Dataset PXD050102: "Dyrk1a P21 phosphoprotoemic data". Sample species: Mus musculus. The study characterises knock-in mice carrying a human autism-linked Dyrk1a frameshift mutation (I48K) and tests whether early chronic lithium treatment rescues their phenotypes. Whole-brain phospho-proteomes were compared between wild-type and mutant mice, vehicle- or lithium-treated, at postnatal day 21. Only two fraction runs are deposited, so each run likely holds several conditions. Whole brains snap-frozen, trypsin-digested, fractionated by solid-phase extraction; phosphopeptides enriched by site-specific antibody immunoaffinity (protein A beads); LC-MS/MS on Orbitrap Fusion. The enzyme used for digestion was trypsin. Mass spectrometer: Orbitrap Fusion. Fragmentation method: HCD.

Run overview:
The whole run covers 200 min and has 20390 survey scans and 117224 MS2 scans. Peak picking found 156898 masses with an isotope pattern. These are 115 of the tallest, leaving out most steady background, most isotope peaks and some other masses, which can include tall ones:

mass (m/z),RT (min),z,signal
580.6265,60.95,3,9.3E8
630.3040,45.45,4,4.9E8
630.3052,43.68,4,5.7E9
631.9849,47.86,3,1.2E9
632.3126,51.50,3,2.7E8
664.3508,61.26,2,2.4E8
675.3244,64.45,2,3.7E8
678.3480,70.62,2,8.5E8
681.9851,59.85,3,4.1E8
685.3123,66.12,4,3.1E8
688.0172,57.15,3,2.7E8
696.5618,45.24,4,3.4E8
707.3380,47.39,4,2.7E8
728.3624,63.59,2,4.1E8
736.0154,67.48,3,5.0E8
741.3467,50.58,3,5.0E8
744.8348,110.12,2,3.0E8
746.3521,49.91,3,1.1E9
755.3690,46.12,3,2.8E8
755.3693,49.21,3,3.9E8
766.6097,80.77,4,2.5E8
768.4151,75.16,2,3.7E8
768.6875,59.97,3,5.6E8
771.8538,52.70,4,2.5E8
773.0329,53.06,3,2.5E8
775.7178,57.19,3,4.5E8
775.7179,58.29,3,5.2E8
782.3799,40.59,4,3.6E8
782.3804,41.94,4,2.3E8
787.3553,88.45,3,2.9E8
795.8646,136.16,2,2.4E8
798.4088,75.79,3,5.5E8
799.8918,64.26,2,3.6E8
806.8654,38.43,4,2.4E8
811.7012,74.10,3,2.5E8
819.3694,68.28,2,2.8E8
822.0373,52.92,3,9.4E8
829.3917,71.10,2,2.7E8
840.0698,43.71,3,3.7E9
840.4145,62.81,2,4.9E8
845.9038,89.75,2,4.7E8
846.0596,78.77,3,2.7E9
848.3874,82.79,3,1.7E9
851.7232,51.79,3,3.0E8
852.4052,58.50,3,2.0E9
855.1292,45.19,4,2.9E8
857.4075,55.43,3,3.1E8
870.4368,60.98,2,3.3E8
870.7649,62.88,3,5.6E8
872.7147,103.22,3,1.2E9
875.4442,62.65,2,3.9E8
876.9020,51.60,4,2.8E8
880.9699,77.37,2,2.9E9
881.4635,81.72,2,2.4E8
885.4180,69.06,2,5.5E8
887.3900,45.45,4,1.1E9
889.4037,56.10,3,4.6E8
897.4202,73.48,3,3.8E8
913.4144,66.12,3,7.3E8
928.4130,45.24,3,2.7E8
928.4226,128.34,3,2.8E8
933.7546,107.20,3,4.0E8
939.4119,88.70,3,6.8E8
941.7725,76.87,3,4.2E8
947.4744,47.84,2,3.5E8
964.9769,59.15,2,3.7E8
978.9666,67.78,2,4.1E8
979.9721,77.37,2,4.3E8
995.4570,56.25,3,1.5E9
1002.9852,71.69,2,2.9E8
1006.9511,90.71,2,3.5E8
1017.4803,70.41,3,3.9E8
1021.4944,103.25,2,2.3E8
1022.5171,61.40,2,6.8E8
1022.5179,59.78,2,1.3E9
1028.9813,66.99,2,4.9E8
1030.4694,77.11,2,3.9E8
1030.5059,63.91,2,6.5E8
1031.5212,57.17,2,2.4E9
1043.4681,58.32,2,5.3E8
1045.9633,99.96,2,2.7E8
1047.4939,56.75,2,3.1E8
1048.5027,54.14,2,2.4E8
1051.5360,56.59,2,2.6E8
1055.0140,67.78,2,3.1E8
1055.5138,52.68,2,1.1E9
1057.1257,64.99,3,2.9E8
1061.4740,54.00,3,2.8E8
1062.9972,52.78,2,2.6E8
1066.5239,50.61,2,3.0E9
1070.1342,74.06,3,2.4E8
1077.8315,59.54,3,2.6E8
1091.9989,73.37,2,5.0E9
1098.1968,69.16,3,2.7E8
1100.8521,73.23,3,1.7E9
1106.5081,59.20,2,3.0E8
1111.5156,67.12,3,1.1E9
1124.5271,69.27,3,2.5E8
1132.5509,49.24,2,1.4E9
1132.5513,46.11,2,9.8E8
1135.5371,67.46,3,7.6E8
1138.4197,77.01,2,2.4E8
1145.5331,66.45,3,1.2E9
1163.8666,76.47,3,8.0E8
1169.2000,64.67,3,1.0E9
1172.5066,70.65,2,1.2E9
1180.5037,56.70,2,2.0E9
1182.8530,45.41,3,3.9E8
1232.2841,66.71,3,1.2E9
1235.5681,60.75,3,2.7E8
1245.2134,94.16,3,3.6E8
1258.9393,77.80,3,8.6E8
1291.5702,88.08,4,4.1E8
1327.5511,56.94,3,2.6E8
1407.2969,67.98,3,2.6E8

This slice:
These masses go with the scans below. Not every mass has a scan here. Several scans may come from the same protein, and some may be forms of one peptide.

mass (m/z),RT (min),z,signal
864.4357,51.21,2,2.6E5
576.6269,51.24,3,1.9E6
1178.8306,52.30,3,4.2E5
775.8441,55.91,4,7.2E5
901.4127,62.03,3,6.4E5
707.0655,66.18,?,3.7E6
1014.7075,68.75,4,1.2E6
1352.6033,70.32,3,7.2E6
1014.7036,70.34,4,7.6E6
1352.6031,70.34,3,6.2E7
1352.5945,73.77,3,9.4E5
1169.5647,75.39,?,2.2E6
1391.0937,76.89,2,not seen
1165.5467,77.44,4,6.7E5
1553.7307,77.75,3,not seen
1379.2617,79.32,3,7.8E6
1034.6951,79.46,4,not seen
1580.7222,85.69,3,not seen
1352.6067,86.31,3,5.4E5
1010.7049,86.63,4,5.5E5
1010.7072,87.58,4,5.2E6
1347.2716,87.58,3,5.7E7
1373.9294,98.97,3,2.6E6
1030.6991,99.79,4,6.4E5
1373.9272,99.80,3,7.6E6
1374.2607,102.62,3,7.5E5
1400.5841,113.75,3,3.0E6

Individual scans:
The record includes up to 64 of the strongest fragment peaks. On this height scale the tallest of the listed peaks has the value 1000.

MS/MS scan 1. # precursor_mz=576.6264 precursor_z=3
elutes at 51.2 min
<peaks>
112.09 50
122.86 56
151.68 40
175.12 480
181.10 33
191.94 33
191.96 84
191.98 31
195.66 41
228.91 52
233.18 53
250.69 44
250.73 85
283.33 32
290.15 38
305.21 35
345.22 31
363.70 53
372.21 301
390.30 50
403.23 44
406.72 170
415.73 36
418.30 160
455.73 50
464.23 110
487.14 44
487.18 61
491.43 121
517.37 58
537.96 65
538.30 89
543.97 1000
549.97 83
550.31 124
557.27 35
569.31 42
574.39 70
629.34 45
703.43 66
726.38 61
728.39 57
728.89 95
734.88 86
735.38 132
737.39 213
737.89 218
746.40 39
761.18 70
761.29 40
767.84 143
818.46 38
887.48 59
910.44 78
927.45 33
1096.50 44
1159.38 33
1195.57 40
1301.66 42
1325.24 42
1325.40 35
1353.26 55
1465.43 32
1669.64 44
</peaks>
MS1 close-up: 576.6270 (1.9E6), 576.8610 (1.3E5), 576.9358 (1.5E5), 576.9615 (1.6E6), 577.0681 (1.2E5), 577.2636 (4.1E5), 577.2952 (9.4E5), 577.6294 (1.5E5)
Ion assignments: 175.12 is y(1) +R, 290.15 is y(2) +D, 403.23 is y(3) +L, 372.21 is y(6)++ +PSR, 418.30 is b(1) +(tmtpro)-I, 517.37 is b(2) +V, 574.39 is b(3) +G, 703.43 is b(4) +E, 818.46 is b(5) +D, 629.34 is y(5)-NH3, 363.70 is y(6)-NH3++, 406.72 is y(7)-H3PO4++, 464.23 is y(8)-H3PO4++, 557.27 is y(10)-H3PO4++, 887.48 is b(6)-H3PO4, 728.39 is b(11)-H3PO4++, 390.30 is a(1), 543.97 is prec-H3PO4+++, 569.31 is PSRLD internal, 112.09 is immonium R-NH3, 305.21 is tag ion, 728.89 is b(11)-H3PO4++ isotope
Top candidate: (tmtpro)-IVGEDS(ph)PSRLDR (0.99)

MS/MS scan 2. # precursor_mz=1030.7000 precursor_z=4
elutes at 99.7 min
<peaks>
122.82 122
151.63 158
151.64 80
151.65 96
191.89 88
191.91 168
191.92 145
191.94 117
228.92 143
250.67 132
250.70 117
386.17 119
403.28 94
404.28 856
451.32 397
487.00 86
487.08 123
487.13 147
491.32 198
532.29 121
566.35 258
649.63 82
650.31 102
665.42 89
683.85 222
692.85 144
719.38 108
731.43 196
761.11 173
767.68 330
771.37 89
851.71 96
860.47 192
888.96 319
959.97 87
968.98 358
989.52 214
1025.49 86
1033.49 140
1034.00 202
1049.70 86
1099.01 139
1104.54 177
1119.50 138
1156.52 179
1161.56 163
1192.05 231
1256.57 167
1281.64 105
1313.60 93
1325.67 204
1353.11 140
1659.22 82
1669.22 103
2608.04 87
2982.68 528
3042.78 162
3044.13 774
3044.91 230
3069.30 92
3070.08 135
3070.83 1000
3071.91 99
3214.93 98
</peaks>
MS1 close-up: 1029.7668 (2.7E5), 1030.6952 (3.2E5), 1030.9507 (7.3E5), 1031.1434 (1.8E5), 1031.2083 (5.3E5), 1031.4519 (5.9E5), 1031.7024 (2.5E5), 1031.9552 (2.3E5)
Ion assignments: 451.32 is y(1) +K(tmtpro), 566.35 is y(2) +D, 665.42 is y(3) +V, 1281.64 is y(9), 719.38 is y(10)++ +R, 888.96 is y(13)++ +PNQ, 968.98 is y(14)++ +C(cam), 1033.49 is y(15)++ +E, 1099.01 is y(16)++ +M, 1156.52 is y(17)++ +D, 1192.05 is y(18)++ +A, 1256.57 is y(19)++ +E, 404.28 is b(1) +(tmtpro)-V, 731.43 is b(4) +PTE, 860.47 is b(5) +E, 989.52 is b(6) +E, 1104.54 is b(7) +D, 1161.56 is b(8) +G, 959.97 is y(14)-H2O++, 1034.00 is y(15)++ isotope
Top candidate: (tmtpro)-VPTEEEDGS(ph)S(ph)LEADMEC(cam)PNQRPTESSDVDK(tmtpro) (0.99)

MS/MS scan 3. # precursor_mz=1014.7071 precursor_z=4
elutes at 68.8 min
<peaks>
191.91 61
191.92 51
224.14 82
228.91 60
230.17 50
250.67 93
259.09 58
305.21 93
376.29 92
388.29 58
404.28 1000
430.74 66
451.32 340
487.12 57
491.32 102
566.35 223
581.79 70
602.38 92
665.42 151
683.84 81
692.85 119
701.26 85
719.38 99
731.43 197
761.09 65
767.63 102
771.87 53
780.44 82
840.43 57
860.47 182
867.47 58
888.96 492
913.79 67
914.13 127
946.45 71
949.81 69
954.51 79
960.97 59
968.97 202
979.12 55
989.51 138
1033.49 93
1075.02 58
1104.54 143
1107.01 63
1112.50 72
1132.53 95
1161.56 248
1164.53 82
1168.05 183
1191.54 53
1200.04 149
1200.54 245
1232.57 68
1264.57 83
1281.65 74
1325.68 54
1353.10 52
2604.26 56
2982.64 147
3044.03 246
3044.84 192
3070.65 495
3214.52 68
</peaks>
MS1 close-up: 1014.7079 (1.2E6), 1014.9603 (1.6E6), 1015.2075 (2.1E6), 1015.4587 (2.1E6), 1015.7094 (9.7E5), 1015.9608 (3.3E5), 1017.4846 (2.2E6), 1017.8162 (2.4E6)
Against scan 2, this peptide measures about 63.97 Da lighter. The peaks in common include that scan's y(1), y(2), y(3), y(9), y(10)++, y(13)++, y(14)++ and y(15)++.
Ion assignments: 451.32 is y(1) +K(tmtpro), 566.35 is y(2) +D, 665.42 is y(3) +V, 780.44 is y(4) +D, 867.47 is y(5) +S, 954.51 is y(6) +S, 1281.65 is y(9) +PTE, 719.38 is y(10)++ +R, 840.43 is y(12)++ +NQ, 888.96 is y(13)++ +P, 968.97 is y(14)++ +C(cam), 1033.49 is y(15)++ +E, 1107.01 is y(16)++ +M(ox), 1164.53 is y(17)++ +D, 1200.04 is y(18)++ +A, 1264.57 is y(19)++ +E, 404.28 is b(1) +(tmtpro)-V, 602.38 is b(3) +PT, 731.43 is b(4) +E, 860.47 is b(5) +E, 989.51 is b(6) +E, 1104.54 is b(7) +D, 1161.56 is b(8) +G, 1075.02 is y(16)-CH4SO++, 1132.53 is y(17)-CH4SO++, 1168.05 is y(18)-CH4SO++, 1191.54 is y(18)-NH3++, 1232.57 is y(19)-CH4SO++, 376.29 is a(1), 259.09 is EE internal, 701.26 is PTEEED internal, 305.21 is tag ion, 1200.54 is y(18)++ isotope
Top candidate: (tmtpro)-VPTEEEDGSS(ph)LEADM(ox)EC(cam)PNQRPTESSDVDK(tmtpro) (0.60); else (tmtpro)-VPTEEEDGS(ph)SLEADM(ox)EC(cam)PNQRPTESSDVDK(tmtpro) (0.35)

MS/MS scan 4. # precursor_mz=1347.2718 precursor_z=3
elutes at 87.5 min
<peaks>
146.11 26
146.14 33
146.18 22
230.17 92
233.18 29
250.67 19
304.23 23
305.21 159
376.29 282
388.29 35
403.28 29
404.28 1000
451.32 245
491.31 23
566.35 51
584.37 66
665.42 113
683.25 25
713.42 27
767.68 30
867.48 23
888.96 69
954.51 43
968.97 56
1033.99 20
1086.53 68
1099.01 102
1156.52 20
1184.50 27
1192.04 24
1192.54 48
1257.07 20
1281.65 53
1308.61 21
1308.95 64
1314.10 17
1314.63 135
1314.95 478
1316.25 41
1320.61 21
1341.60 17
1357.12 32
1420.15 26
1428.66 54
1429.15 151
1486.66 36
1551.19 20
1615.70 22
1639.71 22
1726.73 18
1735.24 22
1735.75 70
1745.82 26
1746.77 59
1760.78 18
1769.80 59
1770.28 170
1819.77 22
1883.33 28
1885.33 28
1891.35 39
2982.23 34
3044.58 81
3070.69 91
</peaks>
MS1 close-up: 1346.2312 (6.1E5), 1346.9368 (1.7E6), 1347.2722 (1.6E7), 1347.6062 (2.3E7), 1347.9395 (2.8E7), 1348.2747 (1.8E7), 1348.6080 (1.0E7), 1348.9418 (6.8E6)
Against scan 2, this peptide measures about 79.98 Da lighter. Recurring here: that scan's y(2), y(3), y(9), y(13)++, y(14)++, y(16)++, y(17)++ and y(18)++.
Ion assignments: 451.32 is y(1) +K(tmtpro), 566.35 is y(2) +D, 665.42 is y(3) +V, 867.48 is y(5) +SD, 954.51 is y(6) +S, 1281.65 is y(9) +PTE, 888.96 is y(13)++, 968.97 is y(14)++ +C(cam), 1099.01 is y(16)++ +ME, 1156.52 is y(17)++ +D, 1192.04 is y(18)++ +A, 1428.66 is y(23)++, 404.28 is b(1) +(tmtpro)-V, 1184.50 is b(7), 1420.15 is y(23)-NH3++, 584.37 is b(3)-H3PO4, 713.42 is b(4)-H3PO4, 1086.53 is b(7)-H3PO4, 1639.71 is b(12)-H2O, 1745.82 is b(14)-H3PO4, 376.29 is a(1), 1341.60 is prec-NH3+++, 305.21 is tag ion, 1192.54 is y(18)++ isotope, 1429.15 is y(23)++ isotope
Top candidate: (tmtpro)-VPT(ph)EEEDGSSLEADMEC(cam)PNQRPTESSDVDK(tmtpro) (0.99)

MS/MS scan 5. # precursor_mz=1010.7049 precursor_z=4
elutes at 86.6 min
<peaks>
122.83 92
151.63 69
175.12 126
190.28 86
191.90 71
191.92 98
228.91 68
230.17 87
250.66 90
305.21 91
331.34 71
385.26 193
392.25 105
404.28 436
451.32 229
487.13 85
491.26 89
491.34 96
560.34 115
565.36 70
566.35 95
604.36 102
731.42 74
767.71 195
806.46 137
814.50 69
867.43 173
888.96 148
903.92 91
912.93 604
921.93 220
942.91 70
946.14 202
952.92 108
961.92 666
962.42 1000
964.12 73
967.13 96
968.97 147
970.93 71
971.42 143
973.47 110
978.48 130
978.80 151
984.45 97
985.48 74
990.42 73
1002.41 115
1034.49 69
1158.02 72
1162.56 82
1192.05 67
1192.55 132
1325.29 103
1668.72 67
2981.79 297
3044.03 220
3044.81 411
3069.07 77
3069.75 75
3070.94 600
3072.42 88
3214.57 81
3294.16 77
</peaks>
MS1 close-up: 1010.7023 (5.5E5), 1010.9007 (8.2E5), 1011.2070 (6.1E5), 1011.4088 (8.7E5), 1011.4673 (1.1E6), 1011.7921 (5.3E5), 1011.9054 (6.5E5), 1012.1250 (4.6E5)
Ion assignments: 451.32 is y(1) +K(tmtpro), 566.35 is y(2) +D, 888.96 is y(13)++, 968.97 is y(14)++ +C(cam), 1192.05 is y(18)++, 404.28 is b(1) +(tmtpro)-V, 731.42 is b(4) +PTE, 305.21 is tag ion, 1192.55 is y(18)++ isotope
Top candidate: (tmtpro)-VPTEEEDGS(ph)SLEADMEC(cam)PNQRPTESSDVDK(tmtpro) (0.30); else (tmtpro)-VPTEEEDGSS(ph)LEADMEC(cam)PNQRPTESSDVDK(tmtpro) (0.25)

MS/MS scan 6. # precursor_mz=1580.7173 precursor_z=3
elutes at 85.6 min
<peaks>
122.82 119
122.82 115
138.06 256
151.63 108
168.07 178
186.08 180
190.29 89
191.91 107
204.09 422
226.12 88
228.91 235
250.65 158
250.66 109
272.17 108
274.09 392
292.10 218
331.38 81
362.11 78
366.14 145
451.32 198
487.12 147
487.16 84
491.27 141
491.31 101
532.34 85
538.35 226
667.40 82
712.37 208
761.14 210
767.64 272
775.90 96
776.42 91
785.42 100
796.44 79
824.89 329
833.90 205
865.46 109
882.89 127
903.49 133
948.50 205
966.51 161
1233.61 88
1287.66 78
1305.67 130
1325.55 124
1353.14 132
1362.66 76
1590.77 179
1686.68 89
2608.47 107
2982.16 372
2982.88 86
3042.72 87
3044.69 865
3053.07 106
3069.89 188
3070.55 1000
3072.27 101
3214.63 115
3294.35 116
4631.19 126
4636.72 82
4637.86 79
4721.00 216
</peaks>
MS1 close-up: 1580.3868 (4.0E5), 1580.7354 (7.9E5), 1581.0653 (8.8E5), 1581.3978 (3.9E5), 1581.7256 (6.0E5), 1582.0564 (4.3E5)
Ion assignments: 451.32 is y(1) +K(tmtpro), 538.35 is y(2) +S, 667.40 is y(3) +E, 796.44 is y(4) +E, 882.89 is y(12)++, 532.34 is b(2) +(tmtpro)-NI, 903.49 is b(5) +QQD, 1233.61 is b(8) +NSE, 1590.77 is b(12), 865.46 is y(5)-H3PO4, 966.51 is y(6)-H3PO4, 833.90 is y(12)-H3PO4++
Top candidate: (tmtpro)-NIQQDNSEAGTQPQVQTDGQQTSQSPPS(ph)PELTS(ph)EESK(tmtpro) as its M+1 isotope (0.50); else (tmtpro)-NIQQDNSEAGTQPQVQTDGQQTSQ(deam)SPPS(ph)PELTS(ph)EESK(tmtpro) (0.10); else (tmtpro)-NIQQDNSEAGTQPQVQ(deam)TDGQQTSQSPPS(ph)PELTS(ph)EESK(tmtpro) (0.05); else (tmtpro)-NIQQDNSEAGTQPQVQTDGQQ(deam)TSQSPPS(ph)PELTS(ph)EESK(tmtpro) (0.05)

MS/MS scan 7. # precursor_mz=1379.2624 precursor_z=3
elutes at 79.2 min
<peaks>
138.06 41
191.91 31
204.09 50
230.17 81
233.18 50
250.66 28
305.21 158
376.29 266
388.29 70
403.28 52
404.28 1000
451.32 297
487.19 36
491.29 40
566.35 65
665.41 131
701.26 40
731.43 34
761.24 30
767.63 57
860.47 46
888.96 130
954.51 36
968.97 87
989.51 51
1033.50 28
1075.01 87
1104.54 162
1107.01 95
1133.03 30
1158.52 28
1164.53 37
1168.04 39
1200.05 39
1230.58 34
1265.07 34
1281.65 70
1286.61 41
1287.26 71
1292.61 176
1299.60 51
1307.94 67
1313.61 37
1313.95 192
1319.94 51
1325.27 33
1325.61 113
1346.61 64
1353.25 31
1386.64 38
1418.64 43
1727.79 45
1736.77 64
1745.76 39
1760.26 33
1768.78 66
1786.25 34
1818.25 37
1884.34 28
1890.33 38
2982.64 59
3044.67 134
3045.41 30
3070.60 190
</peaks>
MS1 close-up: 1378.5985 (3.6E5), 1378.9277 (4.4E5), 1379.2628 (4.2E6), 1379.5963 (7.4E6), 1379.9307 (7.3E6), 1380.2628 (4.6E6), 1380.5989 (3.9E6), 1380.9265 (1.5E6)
Compared with scan 2, this peptide measures about 15.99 Da heavier. The peaks in common include scan 2's b(7), y(1), y(2), y(3), y(9), y(13)++, y(14)++ and y(15)++. Shifted by that mass, divided by the ion's charge: that scan's y(16)++ to 1107.01, y(17)++ to 1164.53, y(18)++ to 1200.05.
Ion assignments: 451.32 is y(1) +K(tmtpro), 566.35 is y(2) +D, 665.41 is y(3) +V, 954.51 is y(6) +SSD, 1281.65 is y(9) +PTE, 888.96 is y(13)++, 968.97 is y(14)++ +C(cam), 1033.50 is y(15)++ +E, 1107.01 is y(16)++ +M(ox), 1164.53 is y(17)++ +D, 1200.05 is y(18)++ +A, 404.28 is b(1) +(tmtpro)-V, 731.43 is b(4) +PTE, 860.47 is b(5) +E, 989.51 is b(6) +E, 1104.54 is b(7) +D, 1075.01 is y(16)-CH4SO++, 1168.04 is y(18)-CH4SO++, 1230.58 is b(9)-H3PO4, 376.29 is a(1), 1346.61 is prec-H3PO4+++, 701.26 is PTEEED internal, 305.21 is tag ion
Top candidate: (tmtpro)-VPTEEEDGS(ph)S(ph)LEADM(ox)EC(cam)PNQRPTESSDVDK(tmtpro) (0.99)

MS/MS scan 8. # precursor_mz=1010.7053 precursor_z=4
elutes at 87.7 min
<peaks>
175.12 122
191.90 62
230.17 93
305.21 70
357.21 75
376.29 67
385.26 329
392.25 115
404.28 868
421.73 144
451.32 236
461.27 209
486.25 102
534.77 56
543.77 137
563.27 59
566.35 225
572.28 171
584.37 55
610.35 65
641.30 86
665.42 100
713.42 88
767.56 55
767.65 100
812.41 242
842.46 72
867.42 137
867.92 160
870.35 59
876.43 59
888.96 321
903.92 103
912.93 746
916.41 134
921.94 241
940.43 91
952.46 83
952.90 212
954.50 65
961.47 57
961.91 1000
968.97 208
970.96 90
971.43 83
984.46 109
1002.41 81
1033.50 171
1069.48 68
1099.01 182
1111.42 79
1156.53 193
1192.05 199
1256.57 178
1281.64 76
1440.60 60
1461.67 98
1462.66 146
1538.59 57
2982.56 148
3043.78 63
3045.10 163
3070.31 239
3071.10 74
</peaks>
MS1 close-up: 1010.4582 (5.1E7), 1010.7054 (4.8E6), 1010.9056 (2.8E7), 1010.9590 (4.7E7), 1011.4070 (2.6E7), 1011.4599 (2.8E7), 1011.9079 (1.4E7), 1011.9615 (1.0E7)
The same neutral mass as scan 4, in a different charge state and at about the same time. Recurring here: that scan's y(3), y(6), y(9), y(13)++, y(14)++, y(16)++, y(17)++ and y(18)++.
Ion assignments: 451.32 is y(1) +K(tmtpro), 566.35 is y(2) +D, 665.42 is y(3) +V, 954.50 is y(6) +SSD, 1281.64 is y(9) +PTE, 888.96 is y(13)++, 968.97 is y(14)++ +C(cam), 1033.50 is y(15)++ +E, 1099.01 is y(16)++ +M, 1156.53 is y(17)++ +D, 1192.05 is y(18)++ +A, 1256.57 is y(19)++ +E, 404.28 is b(1) +(tmtpro)-V, 940.43 is b(5), 1069.48 is b(6) +E, 584.37 is b(3)-H3PO4, 713.42 is b(4)-H3PO4, 842.46 is b(5)-H3PO4, 376.29 is a(1), 305.21 is tag ion
Top candidate: (tmtpro)-VPT(ph)EEEDGSSLEADMEC(cam)PNQRPTESSDVDK(tmtpro) (0.99)

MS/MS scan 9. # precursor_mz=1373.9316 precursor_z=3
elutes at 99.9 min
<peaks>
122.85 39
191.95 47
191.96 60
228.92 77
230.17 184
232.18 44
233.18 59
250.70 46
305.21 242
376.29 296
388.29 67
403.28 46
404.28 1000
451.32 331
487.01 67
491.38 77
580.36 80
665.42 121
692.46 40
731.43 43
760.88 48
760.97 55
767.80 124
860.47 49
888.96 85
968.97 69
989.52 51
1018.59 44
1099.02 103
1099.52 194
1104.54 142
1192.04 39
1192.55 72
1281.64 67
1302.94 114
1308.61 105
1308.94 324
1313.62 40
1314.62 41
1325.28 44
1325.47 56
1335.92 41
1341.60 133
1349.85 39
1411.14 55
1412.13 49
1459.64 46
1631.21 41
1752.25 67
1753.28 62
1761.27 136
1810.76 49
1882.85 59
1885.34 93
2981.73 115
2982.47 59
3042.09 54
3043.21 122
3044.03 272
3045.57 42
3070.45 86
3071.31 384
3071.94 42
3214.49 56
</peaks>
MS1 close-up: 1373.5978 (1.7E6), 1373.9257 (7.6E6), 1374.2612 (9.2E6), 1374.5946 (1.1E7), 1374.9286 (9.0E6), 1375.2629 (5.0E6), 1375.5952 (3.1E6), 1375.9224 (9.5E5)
Same neutral mass as scan 2, in a different charge state and at about the same time. The peaks in common include scan 2's b(7), y(1), y(3), y(9), y(13)++, y(14)++, y(16)++ and y(18)++.
Ion assignments: 451.32 is y(1) +K(tmtpro), 665.42 is y(3) +VD, 1281.64 is y(9), 888.96 is y(13)++, 968.97 is y(14)++ +C(cam), 1099.02 is y(16)++ +ME, 1192.04 is y(18)++ +AD, 404.28 is b(1) +(tmtpro)-V, 731.43 is b(4) +PTE, 860.47 is b(5) +E, 989.52 is b(6) +E, 1104.54 is b(7) +D, 1459.64 is y(23)-H3PO4++, 376.29 is a(1), 305.21 is tag ion, 1099.52 is y(16)++ isotope, 1192.55 is y(18)++ isotope
Top candidate: (tmtpro)-VPTEEEDGS(ph)S(ph)LEADMEC(cam)PNQRPTESSDVDK(tmtpro) (0.90)

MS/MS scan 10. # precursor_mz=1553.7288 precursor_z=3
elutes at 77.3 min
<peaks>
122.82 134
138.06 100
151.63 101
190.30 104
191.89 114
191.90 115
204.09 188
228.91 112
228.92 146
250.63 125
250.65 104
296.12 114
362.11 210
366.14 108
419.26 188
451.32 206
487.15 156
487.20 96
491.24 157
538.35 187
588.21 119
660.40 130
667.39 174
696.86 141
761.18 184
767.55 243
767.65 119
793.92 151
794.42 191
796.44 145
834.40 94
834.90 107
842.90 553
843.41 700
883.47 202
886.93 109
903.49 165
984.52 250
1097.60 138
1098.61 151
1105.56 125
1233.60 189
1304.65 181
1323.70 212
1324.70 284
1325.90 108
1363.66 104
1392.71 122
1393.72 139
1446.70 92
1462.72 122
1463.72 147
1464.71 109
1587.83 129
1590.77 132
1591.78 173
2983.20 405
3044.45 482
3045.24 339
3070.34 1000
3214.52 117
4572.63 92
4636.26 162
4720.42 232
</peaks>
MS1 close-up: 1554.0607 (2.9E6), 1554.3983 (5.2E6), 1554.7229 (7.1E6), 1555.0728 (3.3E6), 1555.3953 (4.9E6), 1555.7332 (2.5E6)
Ion assignments: 451.32 is y(1) +K(tmtpro), 538.35 is y(2) +S, 667.39 is y(3) +E, 796.44 is y(4) +E, 883.47 is y(5) +S, 984.52 is y(6) +T, 1097.60 is y(7) +L, 1323.70 is y(9) +PE, 842.90 is y(12)++ +PPS(ph), 419.26 is b(1) +(tmtpro)-N, 660.40 is b(3) +IQ, 903.49 is b(5) +QD, 1233.60 is b(8) +NSE, 1304.65 is b(9) +A, 1462.72 is b(11) +GT, 1590.77 is b(12) +Q, 1392.71 is y(10)-H3PO4, 696.86 is y(10)-H3PO4++, 793.92 is y(12)-H3PO4++, 362.11 is PPS(ph) internal, 588.21 is PPS(ph)PE internal, 794.42 is y(12)-H3PO4++ isotope, 843.41 is y(12)++ isotope, 1098.61 is y(7) isotope, 1324.70 is y(9) isotope, 1393.72 is y(10)-H3PO4 isotope, 1463.72 is b(11) isotope, 1591.78 is b(12) isotope
Top candidate: (tmtpro)-NIQQDNSEAGTQPQVQTDGQQTSQSPPS(ph)PELTSEESK(tmtpro) (0.90)

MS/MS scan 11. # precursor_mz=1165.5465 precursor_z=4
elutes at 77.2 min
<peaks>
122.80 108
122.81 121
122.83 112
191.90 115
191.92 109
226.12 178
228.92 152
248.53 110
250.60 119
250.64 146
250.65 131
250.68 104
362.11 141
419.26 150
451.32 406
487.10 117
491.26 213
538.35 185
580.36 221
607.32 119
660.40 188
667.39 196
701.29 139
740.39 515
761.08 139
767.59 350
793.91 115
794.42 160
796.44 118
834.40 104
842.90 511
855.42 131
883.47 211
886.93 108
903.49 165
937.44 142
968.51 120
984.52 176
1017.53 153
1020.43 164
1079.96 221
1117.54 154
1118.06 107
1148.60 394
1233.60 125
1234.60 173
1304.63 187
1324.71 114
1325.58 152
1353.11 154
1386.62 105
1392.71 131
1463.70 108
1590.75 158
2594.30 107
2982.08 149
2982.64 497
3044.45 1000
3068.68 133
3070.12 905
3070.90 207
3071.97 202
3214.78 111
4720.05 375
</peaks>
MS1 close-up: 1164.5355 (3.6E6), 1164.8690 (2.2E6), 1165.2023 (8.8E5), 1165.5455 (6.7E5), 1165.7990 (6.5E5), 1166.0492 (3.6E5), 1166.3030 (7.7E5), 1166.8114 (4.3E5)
The same neutral mass as scan 10, at another charge and at about the same time. The peaks in common include that scan's b(12), y(1), y(2), y(3), y(4), y(5), y(6) and y(12)++.
Ion assignments: 451.32 is y(1) +K(tmtpro), 538.35 is y(2) +S, 667.39 is y(3) +E, 796.44 is y(4) +E, 883.47 is y(5) +S, 984.52 is y(6) +T, 842.90 is y(12)++, 419.26 is b(1) +(tmtpro)-N, 660.40 is b(3) +IQ, 903.49 is b(5) +QD, 1017.53 is b(6) +N, 1233.60 is b(8) +SE, 1304.63 is b(9) +A, 1590.75 is b(12) +GTQ, 1392.71 is y(10)-H3PO4, 793.91 is y(12)-H3PO4++, 362.11 is PPS(ph) internal, 701.29 is PPS(ph)PEL internal, 794.42 is y(12)-H3PO4++ isotope, 1234.60 is b(8) isotope
Top candidate: (tmtpro)-NIQQDNSEAGTQPQVQTDGQQTSQSPPS(ph)PELTSEESK(tmtpro) (0.90)

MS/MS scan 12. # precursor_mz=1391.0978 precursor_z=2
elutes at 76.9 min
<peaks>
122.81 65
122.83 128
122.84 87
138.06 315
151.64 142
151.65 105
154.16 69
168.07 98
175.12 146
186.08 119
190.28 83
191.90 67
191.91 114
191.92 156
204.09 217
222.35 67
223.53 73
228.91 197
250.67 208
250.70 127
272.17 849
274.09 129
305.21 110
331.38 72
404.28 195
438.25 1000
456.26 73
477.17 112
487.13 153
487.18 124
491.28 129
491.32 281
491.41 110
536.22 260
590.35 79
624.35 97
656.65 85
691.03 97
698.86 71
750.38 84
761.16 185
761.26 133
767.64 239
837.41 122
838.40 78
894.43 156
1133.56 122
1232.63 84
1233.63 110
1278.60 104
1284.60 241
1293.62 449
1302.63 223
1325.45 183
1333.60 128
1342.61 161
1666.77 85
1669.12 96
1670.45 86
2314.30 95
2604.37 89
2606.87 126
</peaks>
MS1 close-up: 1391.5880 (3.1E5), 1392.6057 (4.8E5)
Ion assignments: 175.12 is y(1) +R, 272.17 is y(2) +P, 536.22 is y(4) +PS(ph), 404.28 is b(1) +(tmtpro)-V, 590.35 is b(3) +GE, 750.38 is b(4) +C(cam), 837.41 is b(5) +S, 894.43 is b(6) +G, 1133.56 is b(9) +PAA, 1232.63 is b(10) +V, 438.25 is y(4)-H3PO4, 624.35 is y(6)-H3PO4, 305.21 is tag ion, 1233.63 is b(10) isotope
Top candidate: (tmtpro)-VGEC(cam)SGPAAVNNSS(ph)DTESVPS(ph)PR (0.40); else (tmtpro)-VGEC(cam)SGPAAVNNS(ph)SDTESVPS(ph)PR (0.35); else (tmtpro)-VGEC(cam)SGPAAVNNSSDT(ph)ESVPS(ph)PR (0.20)

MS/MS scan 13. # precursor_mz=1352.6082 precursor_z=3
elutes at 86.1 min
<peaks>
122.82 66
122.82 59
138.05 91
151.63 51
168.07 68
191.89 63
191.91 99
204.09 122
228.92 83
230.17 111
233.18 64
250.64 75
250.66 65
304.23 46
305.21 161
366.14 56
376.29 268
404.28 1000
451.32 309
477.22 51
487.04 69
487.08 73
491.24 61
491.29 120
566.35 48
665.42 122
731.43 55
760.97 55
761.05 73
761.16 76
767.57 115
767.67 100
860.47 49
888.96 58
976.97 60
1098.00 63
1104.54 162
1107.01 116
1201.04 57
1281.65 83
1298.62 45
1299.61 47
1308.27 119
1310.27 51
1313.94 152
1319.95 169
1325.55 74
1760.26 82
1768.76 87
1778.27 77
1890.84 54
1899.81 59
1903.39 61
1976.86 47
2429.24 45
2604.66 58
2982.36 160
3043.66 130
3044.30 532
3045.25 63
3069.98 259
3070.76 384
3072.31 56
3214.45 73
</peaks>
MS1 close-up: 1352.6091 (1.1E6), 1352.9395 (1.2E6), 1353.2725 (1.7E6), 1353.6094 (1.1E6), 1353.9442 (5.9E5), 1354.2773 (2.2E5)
Against scan 7, this peptide measures about 79.96 Da lighter. Shared peaks include that scan's b(5), b(7), y(1), y(2), y(3), y(9), y(13)++ and y(16)++.
Ion assignments: 451.32 is y(1) +K(tmtpro), 566.35 is y(2) +D, 665.42 is y(3) +V, 1281.65 is y(9), 888.96 is y(13)++, 1107.01 is y(16)++ +M(ox)EC(cam), 404.28 is b(1) +(tmtpro)-V, 731.43 is b(4) +PTE, 860.47 is b(5) +E, 1104.54 is b(7) +ED, 1098.00 is y(16)-H2O++, 376.29 is a(1), 1319.95 is prec-H3PO4+++, 305.21 is tag ion
Top candidate: (tmtpro)-VPTEEEDGS(ph)SLEADM(ox)EC(cam)PNQRPTESSDVDK(tmtpro) (0.50); else (tmtpro)-VPTEEEDGSS(ph)LEADM(ox)EC(cam)PNQRPTESSDVDK(tmtpro) (0.40)

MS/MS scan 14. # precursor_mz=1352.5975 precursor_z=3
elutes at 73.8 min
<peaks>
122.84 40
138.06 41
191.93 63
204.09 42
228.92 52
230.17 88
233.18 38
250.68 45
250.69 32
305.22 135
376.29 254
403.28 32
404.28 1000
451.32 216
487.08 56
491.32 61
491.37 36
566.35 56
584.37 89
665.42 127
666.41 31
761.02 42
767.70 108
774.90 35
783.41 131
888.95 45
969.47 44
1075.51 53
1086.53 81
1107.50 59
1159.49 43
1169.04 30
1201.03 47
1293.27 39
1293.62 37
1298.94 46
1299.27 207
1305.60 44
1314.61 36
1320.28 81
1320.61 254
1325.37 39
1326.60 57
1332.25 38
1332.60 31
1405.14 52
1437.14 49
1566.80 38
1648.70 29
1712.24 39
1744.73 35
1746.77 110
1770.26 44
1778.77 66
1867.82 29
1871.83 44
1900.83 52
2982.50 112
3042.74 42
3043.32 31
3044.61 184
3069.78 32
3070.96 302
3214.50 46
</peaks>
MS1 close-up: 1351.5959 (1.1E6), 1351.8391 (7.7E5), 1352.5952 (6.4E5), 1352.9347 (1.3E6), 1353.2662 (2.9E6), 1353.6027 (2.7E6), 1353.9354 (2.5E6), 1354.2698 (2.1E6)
Compared with scan 7, this peptide measures about 79.99 Da lighter. Shared peaks include scan 7's b(1), y(1), y(2), y(3) and y(13)++.
Ion assignments: 451.32 is y(1) +K(tmtpro), 566.35 is y(2) +D, 665.42 is y(3) +V, 783.41 is y(11)++, 888.95 is y(13)++ +PN, 404.28 is b(1) +(tmtpro)-V, 774.90 is y(11)-NH3++, 584.37 is b(3)-H3PO4, 1086.53 is b(7)-H3PO4, 376.29 is a(1), 305.22 is tag ion
Top candidate: (tmtpro)-VPT(ph)EEEDGSSLEADM(ox)EC(cam)PNQRPTESSDVDK(tmtpro) (0.80)

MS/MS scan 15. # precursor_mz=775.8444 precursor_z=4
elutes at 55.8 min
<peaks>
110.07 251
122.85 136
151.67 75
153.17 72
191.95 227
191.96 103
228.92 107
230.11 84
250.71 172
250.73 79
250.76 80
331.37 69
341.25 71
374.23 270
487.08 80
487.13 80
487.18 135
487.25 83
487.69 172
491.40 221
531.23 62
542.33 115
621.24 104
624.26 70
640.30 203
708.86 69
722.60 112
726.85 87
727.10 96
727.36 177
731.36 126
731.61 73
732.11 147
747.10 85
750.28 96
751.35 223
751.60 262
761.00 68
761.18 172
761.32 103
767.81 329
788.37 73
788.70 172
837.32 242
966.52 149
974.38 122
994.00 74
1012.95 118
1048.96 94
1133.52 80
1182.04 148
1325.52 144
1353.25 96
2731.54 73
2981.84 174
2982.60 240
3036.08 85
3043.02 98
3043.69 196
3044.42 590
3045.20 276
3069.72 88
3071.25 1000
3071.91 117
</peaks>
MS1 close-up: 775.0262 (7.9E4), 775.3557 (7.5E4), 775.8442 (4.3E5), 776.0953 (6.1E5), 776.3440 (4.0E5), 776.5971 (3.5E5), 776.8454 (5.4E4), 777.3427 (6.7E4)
Ion assignments: 621.24 is y(5), 750.28 is y(6) +E, 837.32 is y(7) +S, 974.38 is y(8) +H, 487.69 is y(8)++, 624.26 is y(11)++ +SSV, 640.30 is b(3) +(tmtpro)-S(ph)PA, 1012.95 is y(19)-H3PO4++, 1133.52 is y(22)-H3PO4++, 1182.04 is y(23)-H3PO4++, 542.33 is b(3)-H3PO4, 751.35 is prec-H3PO4++++, 110.07 is immonium H, 751.60 is prec-H3PO4++++ isotope
Top candidate: (tmtpro)-S(ph)PAPGLAS(ph)GDRPPSVSSVHSEGDC(cam)NR (0.50); else (tmtpro)-S(ph)PAPGLASGDRPPS(ph)VSSVHSEGDC(cam)NR (0.30); else (tmtpro)-S(ph)PAPGLASGDRPPSVSS(ph)VHSEGDC(cam)NR (0.05)

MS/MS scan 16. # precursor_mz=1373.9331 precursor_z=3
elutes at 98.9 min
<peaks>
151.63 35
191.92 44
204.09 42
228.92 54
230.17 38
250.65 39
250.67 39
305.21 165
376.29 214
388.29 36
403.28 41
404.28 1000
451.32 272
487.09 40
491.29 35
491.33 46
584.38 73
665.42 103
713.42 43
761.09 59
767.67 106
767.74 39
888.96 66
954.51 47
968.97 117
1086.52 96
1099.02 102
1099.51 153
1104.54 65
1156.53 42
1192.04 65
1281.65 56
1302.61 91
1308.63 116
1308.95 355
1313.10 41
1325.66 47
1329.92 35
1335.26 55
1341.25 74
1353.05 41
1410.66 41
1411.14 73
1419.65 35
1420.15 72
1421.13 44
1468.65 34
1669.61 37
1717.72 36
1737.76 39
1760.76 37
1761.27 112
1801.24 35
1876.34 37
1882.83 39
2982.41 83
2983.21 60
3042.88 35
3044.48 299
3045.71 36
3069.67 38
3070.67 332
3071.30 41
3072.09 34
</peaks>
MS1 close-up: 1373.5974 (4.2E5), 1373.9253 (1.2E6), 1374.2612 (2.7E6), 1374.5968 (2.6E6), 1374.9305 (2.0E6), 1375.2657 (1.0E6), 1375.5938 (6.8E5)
Same precursor as scan 9. A modification may sit on another residue here, which would move the fragments between the two sites. Shared peaks include that scan's b(1), y(1), y(3), y(9), y(13)++, y(14)++, y(16)++ and y(18)++.
Ion assignments: 451.32 is y(1) +K(tmtpro), 665.42 is y(3) +VD, 954.51 is y(6) +SSD, 1281.65 is y(9) +PTE, 888.96 is y(13)++, 968.97 is y(14)++ +C(cam), 1099.02 is y(16)++ +ME, 1156.53 is y(17)++ +D, 1192.04 is y(18)++ +A, 1313.10 is y(20)++ +LE, 1468.65 is y(23)++ +GSS(ph), 404.28 is b(1) +(tmtpro)-V, 1419.65 is y(23)-H3PO4++, 1801.24 is y(28)-H2O++, 584.38 is b(3)-H3PO4, 713.42 is b(4)-H3PO4, 1086.52 is b(7)-H3PO4, 376.29 is a(1), 1341.25 is prec-H3PO4+++, 305.21 is tag ion, 1099.51 is y(16)++ isotope, 1420.15 is y(23)-H3PO4++ isotope
Top candidate: (tmtpro)-VPT(ph)EEEDGSS(ph)LEADMEC(cam)PNQRPTESSDVDK(tmtpro) (0.60); else (tmtpro)-VPT(ph)EEEDGS(ph)SLEADMEC(cam)PNQRPTESSDVDK(tmtpro) (0.40)

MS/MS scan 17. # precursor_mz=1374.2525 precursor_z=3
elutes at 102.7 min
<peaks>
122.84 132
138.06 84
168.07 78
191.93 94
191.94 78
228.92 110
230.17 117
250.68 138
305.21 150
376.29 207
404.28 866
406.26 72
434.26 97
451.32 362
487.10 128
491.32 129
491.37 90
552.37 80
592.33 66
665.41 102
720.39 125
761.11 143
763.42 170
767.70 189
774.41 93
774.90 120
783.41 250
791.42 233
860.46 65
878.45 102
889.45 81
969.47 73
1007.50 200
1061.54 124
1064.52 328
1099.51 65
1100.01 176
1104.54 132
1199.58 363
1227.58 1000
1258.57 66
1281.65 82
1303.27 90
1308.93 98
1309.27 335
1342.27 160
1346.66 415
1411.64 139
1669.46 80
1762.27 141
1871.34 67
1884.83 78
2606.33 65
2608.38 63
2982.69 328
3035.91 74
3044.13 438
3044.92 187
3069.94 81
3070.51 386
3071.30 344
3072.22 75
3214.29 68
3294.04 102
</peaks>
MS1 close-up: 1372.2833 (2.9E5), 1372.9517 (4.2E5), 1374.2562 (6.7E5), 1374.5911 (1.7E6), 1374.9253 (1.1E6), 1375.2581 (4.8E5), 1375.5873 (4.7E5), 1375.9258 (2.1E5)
Against scan 9, this peptide measures about 0.96 Da heavier. Shared peaks include scan 9's b(1), b(7), y(1), y(3) and y(9). Moved by the same mass, divided by the ion's charge: scan 9's y(13)++ to 889.45, y(14)++ to 969.47, y(16)++ to 1099.51.
Ion assignments: 451.32 is y(1) +K(tmtpro), 665.41 is y(3) +VD, 1281.65 is y(9), 783.41 is y(11)++ +QR, 889.45 is y(13)++ +PN(deam), 969.47 is y(14)++ +C(cam), 1099.51 is y(16)++ +ME, 404.28 is b(1) +(tmtpro)-V, 1104.54 is b(7), 763.42 is y(4)-NH3, 774.41 is y(11)-H2O++, 774.90 is y(11)-NH3++, 376.29 is a(1), 305.21 is tag ion
Top candidate: (tmtpro)-VPTEEEDGS(ph)S(ph)LEADMEC(cam)PN(deam)QRPTESSDVDK(tmtpro) (0.85)

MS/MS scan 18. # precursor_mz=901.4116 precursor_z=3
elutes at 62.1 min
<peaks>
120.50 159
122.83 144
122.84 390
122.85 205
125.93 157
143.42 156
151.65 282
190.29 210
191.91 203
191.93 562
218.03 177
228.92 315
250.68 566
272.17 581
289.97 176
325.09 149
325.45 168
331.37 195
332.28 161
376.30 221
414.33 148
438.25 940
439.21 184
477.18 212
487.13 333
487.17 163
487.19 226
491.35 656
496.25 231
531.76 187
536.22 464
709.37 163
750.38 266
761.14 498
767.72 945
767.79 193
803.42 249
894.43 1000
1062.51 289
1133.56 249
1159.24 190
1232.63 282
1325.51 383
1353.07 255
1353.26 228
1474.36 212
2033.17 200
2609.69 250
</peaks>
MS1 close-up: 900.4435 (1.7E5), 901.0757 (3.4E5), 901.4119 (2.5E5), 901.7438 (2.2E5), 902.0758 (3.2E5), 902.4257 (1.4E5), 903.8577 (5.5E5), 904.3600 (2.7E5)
Ion assignments: 272.17 is y(2) +PR, 536.22 is y(4) +PS(ph), 750.38 is b(4), 894.43 is b(6) +SG, 1062.51 is b(8) +PA, 1133.56 is b(9) +A, 1232.63 is b(10) +V, 438.25 is y(4)-H3PO4
Top candidate: (tmtpro)-VGEC(cam)SGPAAVNNSSDTESVPS(ph)PR as its M+1 isotope (0.85)

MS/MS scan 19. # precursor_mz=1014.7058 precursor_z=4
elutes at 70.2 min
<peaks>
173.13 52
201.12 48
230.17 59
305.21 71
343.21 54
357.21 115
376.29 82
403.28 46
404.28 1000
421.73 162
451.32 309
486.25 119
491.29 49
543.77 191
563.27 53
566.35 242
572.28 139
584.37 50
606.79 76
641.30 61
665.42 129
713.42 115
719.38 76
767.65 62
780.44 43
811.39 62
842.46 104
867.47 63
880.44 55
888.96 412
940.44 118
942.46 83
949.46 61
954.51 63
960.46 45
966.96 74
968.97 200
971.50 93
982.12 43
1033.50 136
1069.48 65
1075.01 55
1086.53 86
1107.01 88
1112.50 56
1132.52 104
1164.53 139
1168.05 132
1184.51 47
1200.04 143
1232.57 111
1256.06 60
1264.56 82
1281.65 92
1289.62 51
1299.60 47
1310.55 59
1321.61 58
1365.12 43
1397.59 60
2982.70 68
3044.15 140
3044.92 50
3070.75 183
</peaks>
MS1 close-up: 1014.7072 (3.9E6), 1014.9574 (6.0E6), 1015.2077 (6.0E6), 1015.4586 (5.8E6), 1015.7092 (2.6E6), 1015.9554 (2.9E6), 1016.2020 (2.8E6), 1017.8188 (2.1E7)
Compared with scan 7, the neutral mass is about 79.97 Da lighter. Recurring here: that scan's y(6), y(9), y(13)++, y(14)++, y(15)++, y(16)++, y(17)++ and y(18)++.
Ion assignments: 451.32 is y(1) +K(tmtpro), 566.35 is y(2) +D, 665.42 is y(3) +V, 780.44 is y(4) +D, 867.47 is y(5) +S, 954.51 is y(6) +S, 1281.65 is y(9) +PTE, 719.38 is y(10)++ +R, 888.96 is y(13)++ +PNQ, 968.97 is y(14)++ +C(cam), 1033.50 is y(15)++ +E, 1107.01 is y(16)++ +M(ox), 1164.53 is y(17)++ +D, 1200.04 is y(18)++ +A, 1264.56 is y(19)++ +E, 404.28 is b(1) +(tmtpro)-V, 811.39 is b(4) +PT(ph)E, 940.44 is b(5) +E, 1069.48 is b(6) +E, 1184.51 is b(7) +D, 880.44 is y(13)-NH3++, 960.46 is y(14)-NH3++, 1075.01 is y(16)-CH4SO++, 1132.52 is y(17)-CH4SO++, 1168.05 is y(18)-CH4SO++, 1232.57 is y(19)-CH4SO++, 1256.06 is y(19)-NH3++, 584.37 is b(3)-H3PO4, 713.42 is b(4)-H3PO4, 842.46 is b(5)-H3PO4, 971.50 is b(6)-H3PO4, 1086.53 is b(7)-H3PO4, 1310.55 is b(9)-H2O, 1397.59 is b(10)-H2O, 376.29 is a(1), 173.13 is SL-CO internal, 201.12 is SL internal, 305.21 is tag ion
Top candidate: (tmtpro)-VPT(ph)EEEDGSSLEADM(ox)EC(cam)PNQRPTESSDVDK(tmtpro) (0.99)

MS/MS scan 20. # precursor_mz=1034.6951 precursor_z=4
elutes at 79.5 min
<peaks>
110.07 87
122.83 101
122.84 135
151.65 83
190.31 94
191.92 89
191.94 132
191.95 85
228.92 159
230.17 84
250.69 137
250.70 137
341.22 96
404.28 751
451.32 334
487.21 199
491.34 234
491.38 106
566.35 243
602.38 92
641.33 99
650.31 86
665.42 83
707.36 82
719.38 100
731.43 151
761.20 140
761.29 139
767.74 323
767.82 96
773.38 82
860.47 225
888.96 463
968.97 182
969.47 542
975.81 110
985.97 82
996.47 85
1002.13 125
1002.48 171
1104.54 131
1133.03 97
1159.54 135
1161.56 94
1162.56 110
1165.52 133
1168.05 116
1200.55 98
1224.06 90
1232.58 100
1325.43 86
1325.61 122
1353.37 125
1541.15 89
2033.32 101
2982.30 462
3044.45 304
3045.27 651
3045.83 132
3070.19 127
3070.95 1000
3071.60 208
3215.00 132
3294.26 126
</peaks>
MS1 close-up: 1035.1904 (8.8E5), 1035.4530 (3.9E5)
The same neutral mass as scan 7, in a different charge state and at about the same time. Shared peaks include scan 7's b(4), b(5), b(7), y(1), y(2), y(3), y(13)++ and y(14)++.
Ion assignments: 451.32 is y(1) +K(tmtpro), 566.35 is y(2) +D, 665.42 is y(3) +V, 641.33 is y(9)++, 719.38 is y(10)++ +R, 888.96 is y(13)++ +PNQ, 968.97 is y(14)++ +C(cam), 404.28 is b(1) +(tmtpro)-V, 602.38 is b(3) +PT, 731.43 is b(4) +E, 860.47 is b(5) +E, 1104.54 is b(7) +ED, 1161.56 is b(8) +G, 1162.56 is b(8) isotope
Top candidate: (tmtpro)-VPTEEEDGS(ph)S(ph)LEADM(ox)EC(cam)PNQRPTESSDVDK(tmtpro) (0.90)

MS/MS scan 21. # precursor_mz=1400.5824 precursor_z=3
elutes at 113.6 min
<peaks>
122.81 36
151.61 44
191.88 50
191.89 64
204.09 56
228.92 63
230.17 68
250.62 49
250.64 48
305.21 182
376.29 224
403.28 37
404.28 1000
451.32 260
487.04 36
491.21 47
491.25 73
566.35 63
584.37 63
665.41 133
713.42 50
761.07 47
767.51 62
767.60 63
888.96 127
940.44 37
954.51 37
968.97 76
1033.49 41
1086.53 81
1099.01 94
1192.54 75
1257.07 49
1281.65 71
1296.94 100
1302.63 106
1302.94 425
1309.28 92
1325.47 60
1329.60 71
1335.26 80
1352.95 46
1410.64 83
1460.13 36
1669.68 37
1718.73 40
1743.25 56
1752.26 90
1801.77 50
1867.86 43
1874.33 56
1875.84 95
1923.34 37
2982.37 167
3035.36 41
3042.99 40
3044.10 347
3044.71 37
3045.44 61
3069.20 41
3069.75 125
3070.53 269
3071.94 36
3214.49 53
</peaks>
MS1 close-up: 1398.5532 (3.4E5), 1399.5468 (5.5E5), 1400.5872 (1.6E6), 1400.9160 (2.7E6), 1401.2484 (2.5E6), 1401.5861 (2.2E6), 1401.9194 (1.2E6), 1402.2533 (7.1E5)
Relative to scan 9, the neutral mass is about 79.95 Da heavier. Recurring here: scan 9's b(1), y(1), y(3), y(9), y(13)++, y(14)++ and y(16)++. Moved by the same mass: scan 9's b(5) to 940.44.
Ion assignments: 451.32 is y(1) +K(tmtpro), 566.35 is y(2) +D, 665.41 is y(3) +V, 954.51 is y(6) +SSD, 1281.65 is y(9) +PTE, 888.96 is y(13)++, 968.97 is y(14)++ +C(cam), 1033.49 is y(15)++ +E, 1099.01 is y(16)++ +M, 404.28 is b(1) +(tmtpro)-V, 940.44 is b(5), 584.37 is b(3)-H3PO4, 713.42 is b(4)-H3PO4, 1086.53 is b(7)-H3PO4, 376.29 is a(1), 305.21 is tag ion
Top candidate: (tmtpro)-VPT(ph)EEEDGS(ph)S(ph)LEADMEC(cam)PNQRPTESSDVDK(tmtpro) (0.90)

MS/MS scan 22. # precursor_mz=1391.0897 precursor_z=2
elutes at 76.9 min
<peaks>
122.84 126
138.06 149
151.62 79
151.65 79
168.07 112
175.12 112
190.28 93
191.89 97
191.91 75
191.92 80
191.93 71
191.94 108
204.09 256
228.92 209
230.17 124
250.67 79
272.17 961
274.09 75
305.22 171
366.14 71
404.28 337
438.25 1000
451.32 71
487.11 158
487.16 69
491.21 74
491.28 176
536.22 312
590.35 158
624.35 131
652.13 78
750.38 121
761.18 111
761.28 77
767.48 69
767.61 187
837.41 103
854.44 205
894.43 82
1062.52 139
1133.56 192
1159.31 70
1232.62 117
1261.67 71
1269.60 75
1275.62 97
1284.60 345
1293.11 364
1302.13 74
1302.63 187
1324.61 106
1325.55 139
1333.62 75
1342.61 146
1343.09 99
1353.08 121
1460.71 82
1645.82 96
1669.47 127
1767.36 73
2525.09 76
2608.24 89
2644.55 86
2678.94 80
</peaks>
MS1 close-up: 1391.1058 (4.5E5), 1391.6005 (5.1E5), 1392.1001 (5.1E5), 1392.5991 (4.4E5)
Ion assignments: 175.12 is y(1) +R, 272.17 is y(2) +P, 536.22 is y(4) +PS(ph), 404.28 is b(1) +(tmtpro)-V, 590.35 is b(3) +GE, 750.38 is b(4) +C(cam), 837.41 is b(5) +S, 894.43 is b(6) +G, 1062.52 is b(8) +PA, 1133.56 is b(9) +A, 1232.62 is b(10) +V, 1460.71 is b(12) +NN, 438.25 is y(4)-H3PO4, 624.35 is y(6)-H3PO4, 854.44 is y(8)-H3PO4, 305.22 is tag ion
Top candidate: (tmtpro)-VGEC(cam)SGPAAVNNSS(ph)DTESVPS(ph)PR (0.55); else (tmtpro)-VGEC(cam)SGPAAVNNS(ph)SDTESVPS(ph)PR (0.40)

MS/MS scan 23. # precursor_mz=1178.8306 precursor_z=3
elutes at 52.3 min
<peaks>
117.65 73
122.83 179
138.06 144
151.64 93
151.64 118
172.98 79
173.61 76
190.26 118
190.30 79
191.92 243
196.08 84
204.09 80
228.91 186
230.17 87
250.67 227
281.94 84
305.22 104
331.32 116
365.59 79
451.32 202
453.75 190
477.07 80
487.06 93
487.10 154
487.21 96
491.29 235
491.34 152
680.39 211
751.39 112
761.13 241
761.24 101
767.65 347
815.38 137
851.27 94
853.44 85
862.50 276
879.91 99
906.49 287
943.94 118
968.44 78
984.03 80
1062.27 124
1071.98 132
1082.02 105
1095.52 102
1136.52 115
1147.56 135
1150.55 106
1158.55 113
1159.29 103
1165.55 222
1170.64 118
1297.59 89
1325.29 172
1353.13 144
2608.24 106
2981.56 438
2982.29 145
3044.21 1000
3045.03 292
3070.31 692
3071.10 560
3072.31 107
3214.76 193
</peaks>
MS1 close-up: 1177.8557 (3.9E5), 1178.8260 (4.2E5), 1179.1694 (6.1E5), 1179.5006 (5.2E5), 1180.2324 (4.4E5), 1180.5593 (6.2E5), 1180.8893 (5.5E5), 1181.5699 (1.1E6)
Ion assignments: 451.32 is y(1) +K(tmtpro), 680.39 is y(4) +GGD, 906.49 is y(6) +PE, 453.75 is y(6)++, 1150.55 is y(8) +DE, 751.39 is b(6), 1095.52 is b(9) +TQD, 1297.59 is b(11) +SD, 305.22 is tag ion
Top candidate: (tmtpro)-GSSSGATQDSDSS(ph)ATC(cam)SADEVDEPEGGDK(tmtpro) (0.25); else (tmtpro)-GSSSGATQDSDS(ph)SATC(cam)SADEVDEPEGGDK(tmtpro) (0.25); else (tmtpro)-GSSSGATQDSDSSATC(cam)S(ph)ADEVDEPEGGDK(tmtpro) (0.20); else (tmtpro)-GSSSGATQDSDSSAT(ph)C(cam)SADEVDEPEGGDK(tmtpro) (0.10)

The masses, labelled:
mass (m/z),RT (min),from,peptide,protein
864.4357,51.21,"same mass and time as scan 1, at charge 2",(tmtpro)-IVGEDS(ph)PSRLDR,Ncor2
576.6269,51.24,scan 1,(tmtpro)-IVGEDS(ph)PSRLDR,Ncor2
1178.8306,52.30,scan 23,(tmtpro)-GSSSGATQDSDSS(ph)ATC(cam)SADEVDEPEGGDK(tmtpro) (site uncertain),Ncor2
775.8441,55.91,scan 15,(tmtpro)-S(ph)PAPGLAS(ph)GDRPPSVSSVHSEGDC(cam)NR (site uncertain),Ncor2
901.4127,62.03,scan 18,(tmtpro)-VGEC(cam)SGPAAVNNSSDTESVPS(ph)PR as its M+1 isotope,Ncor2
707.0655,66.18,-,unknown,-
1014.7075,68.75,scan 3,(tmtpro)-VPTEEEDGSS(ph)LEADM(ox)EC(cam)PNQRPTESSDVDK(tmtpro) (site uncertain),Hsph1
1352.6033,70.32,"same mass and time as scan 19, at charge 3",(tmtpro)-VPT(ph)EEEDGSSLEADM(ox)EC(cam)PNQRPTESSDVDK(tmtpro),Hsph1
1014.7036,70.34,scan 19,(tmtpro)-VPT(ph)EEEDGSSLEADM(ox)EC(cam)PNQRPTESSDVDK(tmtpro),Hsph1
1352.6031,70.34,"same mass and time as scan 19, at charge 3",(tmtpro)-VPT(ph)EEEDGSSLEADM(ox)EC(cam)PNQRPTESSDVDK(tmtpro),Hsph1
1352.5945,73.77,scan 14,(tmtpro)-VPT(ph)EEEDGSSLEADM(ox)EC(cam)PNQRPTESSDVDK(tmtpro) (uncertain),"Hsph1, if the peptide is right"
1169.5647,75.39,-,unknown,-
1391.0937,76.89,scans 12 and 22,(tmtpro)-VGEC(cam)SGPAAVNNSS(ph)DTESVPS(ph)PR (site uncertain),Ncor2
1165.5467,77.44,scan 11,(tmtpro)-NIQQDNSEAGTQPQVQTDGQQTSQSPPS(ph)PELTSEESK(tmtpro),Hsph1
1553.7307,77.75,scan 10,(tmtpro)-NIQQDNSEAGTQPQVQTDGQQTSQSPPS(ph)PELTSEESK(tmtpro),Hsph1
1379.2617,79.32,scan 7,(tmtpro)-VPTEEEDGS(ph)S(ph)LEADM(ox)EC(cam)PNQRPTESSDVDK(tmtpro),Hsph1
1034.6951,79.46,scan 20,(tmtpro)-VPTEEEDGS(ph)S(ph)LEADM(ox)EC(cam)PNQRPTESSDVDK(tmtpro),Hsph1
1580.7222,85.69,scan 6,(tmtpro)-NIQQDNSEAGTQPQVQTDGQQTSQSPPS(ph)PELTS(ph)EESK(tmtpro) as its M+1 isotope (only a guess),"Hsph1, if the peptide is right"
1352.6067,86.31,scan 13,(tmtpro)-VPTEEEDGS(ph)SLEADM(ox)EC(cam)PNQRPTESSDVDK(tmtpro) (site uncertain),Hsph1
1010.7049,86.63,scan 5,(tmtpro)-VPTEEEDGS(ph)SLEADMEC(cam)PNQRPTESSDVDK(tmtpro) (only a guess),"Hsph1, if the peptide is right"
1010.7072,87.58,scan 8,(tmtpro)-VPT(ph)EEEDGSSLEADMEC(cam)PNQRPTESSDVDK(tmtpro),Hsph1
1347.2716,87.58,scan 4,(tmtpro)-VPT(ph)EEEDGSSLEADMEC(cam)PNQRPTESSDVDK(tmtpro),Hsph1
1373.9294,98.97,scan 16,(tmtpro)-VPT(ph)EEEDGSS(ph)LEADMEC(cam)PNQRPTESSDVDK(tmtpro) (site uncertain),Hsph1
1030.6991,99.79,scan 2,(tmtpro)-VPTEEEDGS(ph)S(ph)LEADMEC(cam)PNQRPTESSDVDK(tmtpro),Hsph1
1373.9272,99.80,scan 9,(tmtpro)-VPTEEEDGS(ph)S(ph)LEADMEC(cam)PNQRPTESSDVDK(tmtpro),Hsph1
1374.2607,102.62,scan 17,(tmtpro)-VPTEEEDGS(ph)S(ph)LEADMEC(cam)PN(deam)QRPTESSDVDK(tmtpro),Hsph1
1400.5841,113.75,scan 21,(tmtpro)-VPT(ph)EEEDGS(ph)S(ph)LEADMEC(cam)PNQRPTESSDVDK(tmtpro),Hsph1

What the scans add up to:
- Scans 1, 12, 15, 18, 22 and 23: 4 peptides of Nuclear receptor corepressor 2 (Ncor2, Q9WU42). These scans cover residues 730-752, 905-933, 1215-1226 and 2371-2396 of its 2472 residues.
- Scans 2, 3, 4, 7, 8, 9, 10, 11, 13, 16, 17, 19, 20 and 21: 2 peptides of Heat shock protein 105 kDa (Hsph1, Q61699). These scans cover residues 501-567 of its 858 residues. Scans 5, 6 and 14 may belong here too.